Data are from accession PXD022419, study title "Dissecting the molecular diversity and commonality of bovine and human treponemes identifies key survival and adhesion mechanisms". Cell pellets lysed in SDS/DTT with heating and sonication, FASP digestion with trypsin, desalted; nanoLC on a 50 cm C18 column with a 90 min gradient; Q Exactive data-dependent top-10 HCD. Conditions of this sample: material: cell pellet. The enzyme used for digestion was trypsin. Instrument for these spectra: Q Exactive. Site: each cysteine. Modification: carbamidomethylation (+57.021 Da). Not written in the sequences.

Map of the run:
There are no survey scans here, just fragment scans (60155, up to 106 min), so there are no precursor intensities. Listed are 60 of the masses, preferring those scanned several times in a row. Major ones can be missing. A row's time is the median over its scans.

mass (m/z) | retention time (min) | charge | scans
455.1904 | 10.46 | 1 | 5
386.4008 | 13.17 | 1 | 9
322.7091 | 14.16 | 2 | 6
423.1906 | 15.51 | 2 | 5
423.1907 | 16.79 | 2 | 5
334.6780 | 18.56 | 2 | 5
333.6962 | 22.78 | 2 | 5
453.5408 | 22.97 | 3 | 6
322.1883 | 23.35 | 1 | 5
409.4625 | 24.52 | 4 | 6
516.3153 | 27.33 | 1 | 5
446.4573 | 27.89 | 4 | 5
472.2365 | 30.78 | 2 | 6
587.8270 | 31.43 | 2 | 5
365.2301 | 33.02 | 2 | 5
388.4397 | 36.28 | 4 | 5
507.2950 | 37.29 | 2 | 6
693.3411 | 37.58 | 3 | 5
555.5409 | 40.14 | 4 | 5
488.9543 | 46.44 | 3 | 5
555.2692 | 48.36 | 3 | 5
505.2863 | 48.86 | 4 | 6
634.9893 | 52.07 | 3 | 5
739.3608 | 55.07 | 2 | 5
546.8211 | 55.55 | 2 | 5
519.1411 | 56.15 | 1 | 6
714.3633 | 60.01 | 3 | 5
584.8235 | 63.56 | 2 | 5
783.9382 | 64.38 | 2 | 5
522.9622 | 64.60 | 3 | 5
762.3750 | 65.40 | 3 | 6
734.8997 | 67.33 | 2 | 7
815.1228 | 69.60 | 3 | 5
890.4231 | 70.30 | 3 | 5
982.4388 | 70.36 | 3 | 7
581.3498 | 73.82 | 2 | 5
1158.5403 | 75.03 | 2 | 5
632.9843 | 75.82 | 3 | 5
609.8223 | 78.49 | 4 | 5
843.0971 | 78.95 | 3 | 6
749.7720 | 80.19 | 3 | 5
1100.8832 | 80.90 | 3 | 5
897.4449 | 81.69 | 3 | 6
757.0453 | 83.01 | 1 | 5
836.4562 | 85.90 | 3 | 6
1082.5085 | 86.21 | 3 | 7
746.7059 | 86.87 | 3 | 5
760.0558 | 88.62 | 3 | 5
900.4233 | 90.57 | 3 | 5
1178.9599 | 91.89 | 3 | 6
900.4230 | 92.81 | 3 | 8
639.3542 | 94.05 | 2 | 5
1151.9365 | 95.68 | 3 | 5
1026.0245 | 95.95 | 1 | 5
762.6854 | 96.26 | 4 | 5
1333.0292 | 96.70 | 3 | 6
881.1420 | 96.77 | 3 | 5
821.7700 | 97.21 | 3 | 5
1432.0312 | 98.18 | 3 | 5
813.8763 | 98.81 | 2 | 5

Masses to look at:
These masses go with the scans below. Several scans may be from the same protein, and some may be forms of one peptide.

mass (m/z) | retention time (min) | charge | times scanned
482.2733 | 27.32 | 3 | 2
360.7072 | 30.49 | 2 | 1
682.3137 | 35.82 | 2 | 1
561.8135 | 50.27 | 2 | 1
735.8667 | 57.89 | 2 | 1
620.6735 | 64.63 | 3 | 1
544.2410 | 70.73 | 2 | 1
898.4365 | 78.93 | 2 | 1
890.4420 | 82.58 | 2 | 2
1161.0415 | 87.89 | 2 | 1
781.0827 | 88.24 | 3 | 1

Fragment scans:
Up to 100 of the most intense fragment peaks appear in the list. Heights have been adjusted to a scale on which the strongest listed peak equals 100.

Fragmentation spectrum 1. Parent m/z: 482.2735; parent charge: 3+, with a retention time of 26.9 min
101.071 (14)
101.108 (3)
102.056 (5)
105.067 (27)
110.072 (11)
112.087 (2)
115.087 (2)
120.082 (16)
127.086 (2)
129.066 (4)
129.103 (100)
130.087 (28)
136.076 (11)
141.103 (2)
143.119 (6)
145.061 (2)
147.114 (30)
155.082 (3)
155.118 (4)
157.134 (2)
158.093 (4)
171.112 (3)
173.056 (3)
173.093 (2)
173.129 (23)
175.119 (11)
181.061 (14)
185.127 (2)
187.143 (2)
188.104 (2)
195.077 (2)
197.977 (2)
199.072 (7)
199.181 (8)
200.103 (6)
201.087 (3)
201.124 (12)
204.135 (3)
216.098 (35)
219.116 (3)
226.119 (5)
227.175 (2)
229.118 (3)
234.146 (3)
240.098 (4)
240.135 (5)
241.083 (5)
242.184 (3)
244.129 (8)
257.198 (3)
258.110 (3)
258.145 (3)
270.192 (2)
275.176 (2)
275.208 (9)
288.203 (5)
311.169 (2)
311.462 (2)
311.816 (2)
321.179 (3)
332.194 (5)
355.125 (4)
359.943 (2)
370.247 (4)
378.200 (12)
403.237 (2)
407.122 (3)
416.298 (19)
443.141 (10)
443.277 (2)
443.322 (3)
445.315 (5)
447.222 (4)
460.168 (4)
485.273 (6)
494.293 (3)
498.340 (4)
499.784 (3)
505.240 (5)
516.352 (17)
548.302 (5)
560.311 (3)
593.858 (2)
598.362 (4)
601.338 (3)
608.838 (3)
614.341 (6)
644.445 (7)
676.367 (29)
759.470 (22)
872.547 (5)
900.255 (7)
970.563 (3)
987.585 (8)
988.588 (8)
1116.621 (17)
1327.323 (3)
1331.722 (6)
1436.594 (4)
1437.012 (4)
Putative peptide: ISQEDIDKAGLKK
Confidence in the match: almost certain
Fragment assignments: 147.114: y1, 275.208: y2, 445.315: y4, 516.352: y5, 644.445: y6, 759.470: y7, 872.547: y8, 987.585: y9, 494.293: y9²⁺, 1116.621: y10, 1331.722: y12, 201.124: b2, 129.103: y1-H2O, 130.087: y1-NH3, 257.198: y2-H2O, 970.563: y9-NH3, 614.341: y11-NH3²⁺, 311.169: b3-H2O, 173.129: a2, 370.247: int(KAGL), 460.168: int(SQED), 101.071: imm Q, 101.108: imm K, 102.056: imm E, 988.588: y9+i

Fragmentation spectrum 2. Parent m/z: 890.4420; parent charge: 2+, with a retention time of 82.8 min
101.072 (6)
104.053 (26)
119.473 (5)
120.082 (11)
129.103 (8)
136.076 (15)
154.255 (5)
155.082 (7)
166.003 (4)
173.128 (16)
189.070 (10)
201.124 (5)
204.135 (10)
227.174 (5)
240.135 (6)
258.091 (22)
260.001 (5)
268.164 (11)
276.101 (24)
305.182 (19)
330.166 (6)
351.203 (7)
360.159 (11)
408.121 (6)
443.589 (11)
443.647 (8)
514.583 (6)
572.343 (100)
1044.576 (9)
Putative peptide: MGSIESMLDMLPGLTGK
Confidence in the match: highly likely
Fragment assignments: 204.135: y2, 305.182: y3, 572.343: y6, 1044.576: y10, 189.070: b2, 276.101: b3, 129.103: y1-H2O, 258.091: b3-H2O, 155.082: int(PG), 173.128: int(SI-CO), 201.124: int(SI), 268.164: int(LPG), 330.166: int(SIE), 360.159: int(MLD), 104.053: imm M

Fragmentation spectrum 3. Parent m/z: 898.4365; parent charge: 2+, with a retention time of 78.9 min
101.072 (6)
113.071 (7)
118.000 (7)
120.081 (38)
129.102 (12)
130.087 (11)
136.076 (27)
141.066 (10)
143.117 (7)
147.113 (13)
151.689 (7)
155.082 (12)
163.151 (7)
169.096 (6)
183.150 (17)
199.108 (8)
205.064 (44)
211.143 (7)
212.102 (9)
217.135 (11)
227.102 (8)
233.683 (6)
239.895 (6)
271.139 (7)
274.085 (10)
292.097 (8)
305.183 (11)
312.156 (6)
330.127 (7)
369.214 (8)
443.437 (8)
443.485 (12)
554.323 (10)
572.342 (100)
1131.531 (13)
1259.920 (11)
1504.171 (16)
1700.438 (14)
Compared with scan 2, this peptide measures about 15.99 Da heavier. The peaks in common include scan 2's y3 and y6. Shifted by that mass: that scan's b2 to 205.064, b3 to 292.097.
Putative peptide: M[+15.9949]GSIESMLDMLPGLTGK
Confidence in the match: highly likely
Fragment assignments: 147.113: y1, 305.183: y3, 572.342: y6, 205.064: b2, 292.097: b3, 129.102: y1-H2O, 130.087: y1-NH3, 141.066: b2-CH4SO, 274.085: b3-H2O, 369.214: int(PGLT)

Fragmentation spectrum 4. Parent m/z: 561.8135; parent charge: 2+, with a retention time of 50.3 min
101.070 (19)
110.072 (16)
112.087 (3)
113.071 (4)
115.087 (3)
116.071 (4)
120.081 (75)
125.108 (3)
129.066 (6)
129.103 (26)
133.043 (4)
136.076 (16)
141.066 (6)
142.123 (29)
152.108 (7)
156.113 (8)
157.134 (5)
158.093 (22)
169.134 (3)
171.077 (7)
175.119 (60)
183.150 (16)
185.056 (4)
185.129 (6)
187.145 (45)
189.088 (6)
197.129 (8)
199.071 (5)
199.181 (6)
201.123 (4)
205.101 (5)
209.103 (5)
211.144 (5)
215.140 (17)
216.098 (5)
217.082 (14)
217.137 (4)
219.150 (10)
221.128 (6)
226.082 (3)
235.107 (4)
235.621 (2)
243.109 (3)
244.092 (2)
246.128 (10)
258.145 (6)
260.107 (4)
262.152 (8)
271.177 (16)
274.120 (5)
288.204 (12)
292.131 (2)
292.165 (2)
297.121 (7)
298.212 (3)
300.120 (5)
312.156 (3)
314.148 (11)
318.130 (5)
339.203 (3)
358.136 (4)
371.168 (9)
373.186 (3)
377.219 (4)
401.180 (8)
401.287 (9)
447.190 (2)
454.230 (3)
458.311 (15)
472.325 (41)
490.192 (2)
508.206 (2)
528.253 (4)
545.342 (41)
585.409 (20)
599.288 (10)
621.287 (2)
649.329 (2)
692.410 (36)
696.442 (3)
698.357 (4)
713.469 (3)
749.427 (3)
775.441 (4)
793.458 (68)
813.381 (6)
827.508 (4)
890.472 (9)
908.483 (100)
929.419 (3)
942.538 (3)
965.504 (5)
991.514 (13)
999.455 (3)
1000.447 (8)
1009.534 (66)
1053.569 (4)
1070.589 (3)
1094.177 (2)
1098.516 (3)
Putative peptide: ITDTFSGIIR
Confidence in the match: almost certain
Fragment assignments: 175.119: y1, 288.204: y2, 401.287: y3, 458.311: y4, 545.342: y5, 692.410: y6, 793.458: y7, 908.483: y8, 1009.534: y9, 215.140: b2, 158.093: y1-NH3, 271.177: y2-NH3, 775.441: y7-H2O, 890.472: y8-H2O, 197.129: b2-H2O, 312.156: b3-H2O, 187.145: a2, 189.088: int(TD-CO), 199.071: int(TD-H2O), 217.082: int(TD), 235.107: int(FS), 258.145: int(SGI), 274.120: int(FSG-H2O), 292.131: int(FSG), 300.120: int(TDT-H2O), 318.130: int(TDT), 112.087: imm R-NH3, 120.081: imm F
Likely also present: NAQSPIQDNQIALIR (3+, m/z 560.98): 314.148: b3, 401.180: b4, 472.325: y4, 585.409: y5, 713.469: y6, 827.508: y7, 942.538: y8

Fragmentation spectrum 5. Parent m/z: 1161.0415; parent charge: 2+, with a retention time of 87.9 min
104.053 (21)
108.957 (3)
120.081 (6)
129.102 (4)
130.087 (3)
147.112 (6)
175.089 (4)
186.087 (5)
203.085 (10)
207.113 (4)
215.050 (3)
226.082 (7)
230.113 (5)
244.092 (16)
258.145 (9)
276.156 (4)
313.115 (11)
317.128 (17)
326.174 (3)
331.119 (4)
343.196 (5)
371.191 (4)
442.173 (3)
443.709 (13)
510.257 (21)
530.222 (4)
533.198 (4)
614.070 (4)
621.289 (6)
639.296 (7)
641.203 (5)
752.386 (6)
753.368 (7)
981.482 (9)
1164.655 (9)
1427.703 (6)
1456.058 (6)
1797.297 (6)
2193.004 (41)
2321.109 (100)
Putative peptide: MANESFTLSDMLTQLESFEK
Confidence in the match: highly likely
Fragment assignments: 147.112: y1, 276.156: y2, 510.257: y4, 639.296: y5, 752.386: y6, 981.482: y8, 203.085: b2, 317.128: b3, 533.198: b5, 129.102: y1-H2O, 130.087: y1-NH3, 258.145: y2-H2O, 621.289: y5-H2O, 175.089: a2, 343.196: int(LTQ), 371.191: int(QLE), 104.053: imm M, 120.081: imm F

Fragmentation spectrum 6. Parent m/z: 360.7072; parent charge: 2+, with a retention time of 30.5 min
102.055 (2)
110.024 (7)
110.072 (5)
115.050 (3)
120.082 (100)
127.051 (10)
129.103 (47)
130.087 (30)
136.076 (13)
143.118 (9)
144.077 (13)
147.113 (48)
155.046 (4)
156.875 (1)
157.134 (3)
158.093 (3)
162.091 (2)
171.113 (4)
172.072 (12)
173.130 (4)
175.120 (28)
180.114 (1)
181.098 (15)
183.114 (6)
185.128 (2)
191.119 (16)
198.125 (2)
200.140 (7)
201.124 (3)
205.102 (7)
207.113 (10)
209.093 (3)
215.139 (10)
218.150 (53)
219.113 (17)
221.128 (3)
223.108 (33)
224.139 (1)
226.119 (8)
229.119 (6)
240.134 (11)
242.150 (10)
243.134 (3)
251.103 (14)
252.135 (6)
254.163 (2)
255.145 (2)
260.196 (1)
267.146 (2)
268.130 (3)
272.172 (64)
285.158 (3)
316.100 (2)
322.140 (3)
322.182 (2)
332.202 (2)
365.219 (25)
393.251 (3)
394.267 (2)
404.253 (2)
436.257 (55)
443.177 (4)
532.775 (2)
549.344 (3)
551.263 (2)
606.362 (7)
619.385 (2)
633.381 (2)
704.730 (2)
Putative peptide: NGLAFAK
Confidence in the match: almost certain
Fragment assignments: 147.113: y1, 218.150: y2, 365.219: y3, 436.257: y4, 549.344: y5, 606.362: y6, 172.072: b2, 285.158: b3, 129.103: y1-H2O, 130.087: y1-NH3, 200.140: y2-H2O, 201.124: y2-NH3, 155.046: b2-NH3, 267.146: b3-H2O, 268.130: b3-NH3, 144.077: a2, 143.118: int(GL-CO), 157.134: int(LA-CO), 171.113: int(GL), 185.128: int(LA), 191.119: int(AF-CO), 219.113: int(AF), 242.150: int(GLA), 120.082: imm F

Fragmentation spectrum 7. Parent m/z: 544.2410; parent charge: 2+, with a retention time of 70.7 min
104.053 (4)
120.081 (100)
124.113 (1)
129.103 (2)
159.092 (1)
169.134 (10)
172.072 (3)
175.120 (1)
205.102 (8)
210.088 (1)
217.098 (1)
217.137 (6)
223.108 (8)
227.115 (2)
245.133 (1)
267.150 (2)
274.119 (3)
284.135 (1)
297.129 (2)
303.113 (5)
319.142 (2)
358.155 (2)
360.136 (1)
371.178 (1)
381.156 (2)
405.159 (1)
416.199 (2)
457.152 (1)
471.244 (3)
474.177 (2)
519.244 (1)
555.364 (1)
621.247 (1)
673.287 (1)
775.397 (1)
Putative peptide: LMGGGMGNFFG
Confidence in the match: highly likely
Fragment assignments: 223.108: y2, 245.133: b2, 416.199: b5, 217.137: a2, 172.072: int(GN), 303.113: int(MGN), 319.142: int(GNF), 360.136: int(GMGN), 104.053: imm M, 120.081: imm F

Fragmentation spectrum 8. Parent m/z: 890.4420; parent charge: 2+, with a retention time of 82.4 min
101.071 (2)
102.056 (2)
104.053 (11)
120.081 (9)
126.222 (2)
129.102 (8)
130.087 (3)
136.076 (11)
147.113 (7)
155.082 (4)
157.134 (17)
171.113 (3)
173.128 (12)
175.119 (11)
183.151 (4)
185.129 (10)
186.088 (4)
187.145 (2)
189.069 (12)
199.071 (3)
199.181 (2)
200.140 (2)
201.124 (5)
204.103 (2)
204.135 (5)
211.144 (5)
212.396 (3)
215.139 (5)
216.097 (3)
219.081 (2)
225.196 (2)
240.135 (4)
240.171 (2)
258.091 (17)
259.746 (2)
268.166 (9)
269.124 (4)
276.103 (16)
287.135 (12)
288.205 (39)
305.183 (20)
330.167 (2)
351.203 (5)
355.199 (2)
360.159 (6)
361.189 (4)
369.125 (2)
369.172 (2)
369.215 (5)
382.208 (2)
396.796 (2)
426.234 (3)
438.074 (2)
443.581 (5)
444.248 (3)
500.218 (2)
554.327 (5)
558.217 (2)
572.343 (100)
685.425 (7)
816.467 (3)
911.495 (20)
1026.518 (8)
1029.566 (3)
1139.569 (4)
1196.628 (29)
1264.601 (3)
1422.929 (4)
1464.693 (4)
Same precursor as scan 2 and at about the same time. The peaks in common include scan 2's b2, b3, y2, y3 and y6.
Putative peptide: MGSIESMLDMLPGLTGK
Confidence in the match: almost certain
Fragment assignments: 147.113: y1, 204.135: y2, 305.183: y3, 572.343: y6, 685.425: y7, 816.467: y8, 189.069: b2, 276.103: b3, 129.102: y1-H2O, 130.087: y1-NH3, 554.327: y6-H2O, 258.091: b3-H2O, 500.218: b5-H2O, 268.166: int(LPG), 330.167: int(SIE), 360.159: int(MLD), 369.215: int(PGLT), 426.234: int(PGLTG), 102.056: imm E, 104.053: imm M

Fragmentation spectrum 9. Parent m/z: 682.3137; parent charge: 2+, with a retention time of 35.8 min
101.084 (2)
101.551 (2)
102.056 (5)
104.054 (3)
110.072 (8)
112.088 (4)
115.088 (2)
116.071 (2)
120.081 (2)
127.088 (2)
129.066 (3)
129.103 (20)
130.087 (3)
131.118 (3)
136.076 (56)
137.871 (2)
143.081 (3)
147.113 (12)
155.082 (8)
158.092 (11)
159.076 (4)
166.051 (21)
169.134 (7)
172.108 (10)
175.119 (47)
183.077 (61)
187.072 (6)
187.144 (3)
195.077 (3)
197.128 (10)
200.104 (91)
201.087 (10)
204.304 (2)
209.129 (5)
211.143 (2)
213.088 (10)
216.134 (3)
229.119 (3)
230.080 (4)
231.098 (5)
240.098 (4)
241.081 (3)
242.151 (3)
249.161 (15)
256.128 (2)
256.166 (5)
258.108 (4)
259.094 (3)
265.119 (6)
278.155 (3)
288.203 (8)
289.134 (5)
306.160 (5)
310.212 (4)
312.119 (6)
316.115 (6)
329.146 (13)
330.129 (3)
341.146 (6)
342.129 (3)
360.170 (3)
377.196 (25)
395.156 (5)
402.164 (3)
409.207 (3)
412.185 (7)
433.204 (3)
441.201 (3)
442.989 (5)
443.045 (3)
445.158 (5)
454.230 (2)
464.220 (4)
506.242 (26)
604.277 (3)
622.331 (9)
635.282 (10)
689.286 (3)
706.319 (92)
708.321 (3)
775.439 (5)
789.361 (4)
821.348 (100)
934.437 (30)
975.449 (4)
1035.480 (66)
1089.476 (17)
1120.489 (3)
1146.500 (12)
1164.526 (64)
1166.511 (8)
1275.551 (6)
Putative peptide: AQETIDAEEAMR
Confidence in the match: almost certain
Fragment assignments: 175.119: y1, 306.160: y2, 377.196: y3, 506.242: y4, 635.282: y5, 706.319: y6, 821.348: y7, 934.437: y8, 1035.480: y9, 1164.526: y10, 200.104: b2, 329.146: b3, 158.092: y1-NH3, 289.134: y2-NH3, 360.170: y3-NH3, 1275.551: y11-NH3, 183.077: b2-NH3, 312.119: b3-NH3, 412.185: b4-H2O, 172.108: a2, 159.076: int(DA-CO), 187.072: int(DA), 201.087: int(AE), 213.088: int(ET-H2O), 229.119: int(ID), 231.098: int(ET), 240.098: int(QE-H2O), 241.081: int(EE-H2O), 258.108: int(QE), 259.094: int(EE), 316.115: int(DAE), 330.129: int(AEE), 445.158: int(DAEE), 102.056: imm E, 104.054: imm M, 112.088: imm R-NH3

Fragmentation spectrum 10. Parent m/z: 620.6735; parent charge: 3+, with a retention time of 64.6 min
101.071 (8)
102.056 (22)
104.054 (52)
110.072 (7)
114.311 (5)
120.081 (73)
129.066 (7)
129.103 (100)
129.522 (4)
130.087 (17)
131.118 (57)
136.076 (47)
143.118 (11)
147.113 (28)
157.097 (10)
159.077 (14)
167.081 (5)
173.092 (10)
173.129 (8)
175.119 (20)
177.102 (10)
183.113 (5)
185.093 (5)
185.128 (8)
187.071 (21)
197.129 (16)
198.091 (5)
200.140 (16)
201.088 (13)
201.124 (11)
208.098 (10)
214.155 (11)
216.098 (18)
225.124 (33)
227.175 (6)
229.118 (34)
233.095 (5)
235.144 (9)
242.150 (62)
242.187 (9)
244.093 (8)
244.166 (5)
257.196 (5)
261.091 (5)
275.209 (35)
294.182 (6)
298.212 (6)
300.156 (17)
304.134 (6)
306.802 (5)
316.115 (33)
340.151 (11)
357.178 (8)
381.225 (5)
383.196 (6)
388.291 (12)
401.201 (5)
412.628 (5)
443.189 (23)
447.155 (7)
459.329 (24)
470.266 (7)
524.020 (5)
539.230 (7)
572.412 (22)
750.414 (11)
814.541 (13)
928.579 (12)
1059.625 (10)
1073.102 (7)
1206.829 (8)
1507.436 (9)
Putative peptide: LQIDAEMMNEIIAIKK
Confidence in the match: almost certain
Fragment assignments: 147.113: y1, 275.209: y2, 388.291: y3, 459.329: y4, 572.412: y5, 814.541: y7, 928.579: y8, 1059.625: y9, 242.150: b2, 470.266: b4, 129.103: y1-H2O, 130.087: y1-NH3, 257.196: y2-H2O, 225.124: b2-NH3, 214.155: a2, 298.212: int(IIA), 300.156: int(IDA), 316.115: int(DAE), 357.178: int(QID), 447.155: int(DAEM), 101.071: imm Q, 102.056: imm E, 104.054: imm M

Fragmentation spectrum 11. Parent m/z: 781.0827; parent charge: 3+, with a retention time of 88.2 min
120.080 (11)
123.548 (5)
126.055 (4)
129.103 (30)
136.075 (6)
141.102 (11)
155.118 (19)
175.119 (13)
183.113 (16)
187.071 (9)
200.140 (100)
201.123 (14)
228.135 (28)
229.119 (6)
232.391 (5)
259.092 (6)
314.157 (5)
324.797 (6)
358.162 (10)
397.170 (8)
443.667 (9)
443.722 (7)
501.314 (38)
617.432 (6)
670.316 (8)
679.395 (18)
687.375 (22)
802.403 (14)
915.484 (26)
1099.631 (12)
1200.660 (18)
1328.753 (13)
Putative peptide: NIEDAVEEIKTALLDADVNLR
Confidence in the match: highly likely
Fragment assignments: 175.119: y1, 501.314: y4, 687.375: y6, 802.403: y7, 915.484: y8, 1200.660: y11, 1328.753: y12, 228.135: b2, 200.140: a2, 187.071: int(DA), 201.123: int(VE-CO), 229.119: int(VE), 259.092: int(EE), 358.162: int(IED)

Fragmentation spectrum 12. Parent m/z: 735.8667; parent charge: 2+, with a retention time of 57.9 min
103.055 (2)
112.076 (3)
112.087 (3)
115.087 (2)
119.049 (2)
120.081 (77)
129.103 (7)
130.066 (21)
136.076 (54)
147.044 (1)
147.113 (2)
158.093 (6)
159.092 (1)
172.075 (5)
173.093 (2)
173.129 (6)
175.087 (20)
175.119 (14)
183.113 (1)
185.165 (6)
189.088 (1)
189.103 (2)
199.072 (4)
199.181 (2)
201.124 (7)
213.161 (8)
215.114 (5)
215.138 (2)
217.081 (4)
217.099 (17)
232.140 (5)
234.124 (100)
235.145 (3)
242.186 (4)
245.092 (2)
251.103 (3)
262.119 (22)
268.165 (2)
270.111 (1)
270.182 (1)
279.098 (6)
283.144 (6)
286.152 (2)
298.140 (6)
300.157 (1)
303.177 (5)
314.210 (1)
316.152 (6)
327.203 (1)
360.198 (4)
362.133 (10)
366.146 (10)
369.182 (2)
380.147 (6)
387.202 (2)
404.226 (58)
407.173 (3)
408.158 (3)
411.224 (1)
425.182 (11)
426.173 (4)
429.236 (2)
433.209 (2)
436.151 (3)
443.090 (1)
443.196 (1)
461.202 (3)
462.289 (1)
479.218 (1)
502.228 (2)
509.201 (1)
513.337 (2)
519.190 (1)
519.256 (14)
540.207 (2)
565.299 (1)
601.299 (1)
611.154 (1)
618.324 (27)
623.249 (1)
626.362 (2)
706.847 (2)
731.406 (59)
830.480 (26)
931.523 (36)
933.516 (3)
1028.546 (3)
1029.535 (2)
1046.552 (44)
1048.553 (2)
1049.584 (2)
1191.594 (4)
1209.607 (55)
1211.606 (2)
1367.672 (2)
Putative peptide: NFYDTVIVDTAGR
Confidence in the match: almost certain
Fragment assignments: 175.119: y1, 232.140: y2, 303.177: y3, 404.226: y4, 519.256: y5, 618.324: y6, 731.406: y7, 830.480: y8, 931.523: y9, 1046.552: y10, 1209.607: y11, 262.119: b2, 425.182: b3, 540.207: b4, 158.093: y1-NH3, 215.114: y2-NH3, 286.152: y3-NH3, 387.202: y4-NH3, 502.228: y5-NH3, 601.299: y6-NH3, 1028.546: y10-H2O, 1029.535: y10-NH3, 1191.594: y11-H2O, 245.092: b2-NH3, 407.173: b3-H2O, 408.158: b3-NH3, 623.249: b5-H2O, 234.124: a2, 173.093: int(TA), 173.129: int(TV-CO), 183.113: int(TV-H2O), 185.165: int(VI-CO), 189.088: int(DT-CO), 199.072: int(DT-H2O), 201.124: int(TV), 213.161: int(VI), 217.081: int(DT), 251.103: int(YD-CO), 279.098: int(YD), 298.140: int(DTV-H2O), 314.210: int(TVI), 316.152: int(DTV), 362.133: int(YDT-H2O), 380.147: int(YDT), 429.236: int(DTVI), 479.218: int(YDTV), 112.087: imm R-NH3, 120.081: imm F, 136.076: imm Y

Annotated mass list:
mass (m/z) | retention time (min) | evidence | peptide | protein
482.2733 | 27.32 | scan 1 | ISQEDIDKAGLKK | ffh
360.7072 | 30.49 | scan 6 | NGLAFAK | ffh
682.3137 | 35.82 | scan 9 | AQETIDAEEAMR | ffh
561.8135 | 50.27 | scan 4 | ITDTFSGIIR | ffh
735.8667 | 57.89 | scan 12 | NFYDTVIVDTAGR | ffh
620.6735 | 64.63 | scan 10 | LQIDAEMMNEIIAIKK | ffh
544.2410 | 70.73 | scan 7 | LMGGGMGNFFG | ffh
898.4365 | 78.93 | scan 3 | M[+15.9949]GSIESMLDMLPGLTGK | ffh
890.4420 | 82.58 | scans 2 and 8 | MGSIESMLDMLPGLTGK | ffh
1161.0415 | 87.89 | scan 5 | MANESFTLSDMLTQLESFEK | ffh
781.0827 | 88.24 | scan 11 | NIEDAVEEIKTALLDADVNLR | ffh

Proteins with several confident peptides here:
- Scans 1, 2, 3, 4, 5, 6, 7, 8, 9, 10, 11 and 12: 10 peptides of Signal recognition particle protein (ffh, A0A0B7GUU0, Treponema phagedenis). These scans cover residues 5-14, 26-46, 173-179, 181-209, 306-317, 322-371 and 436-446 of its 446 residues.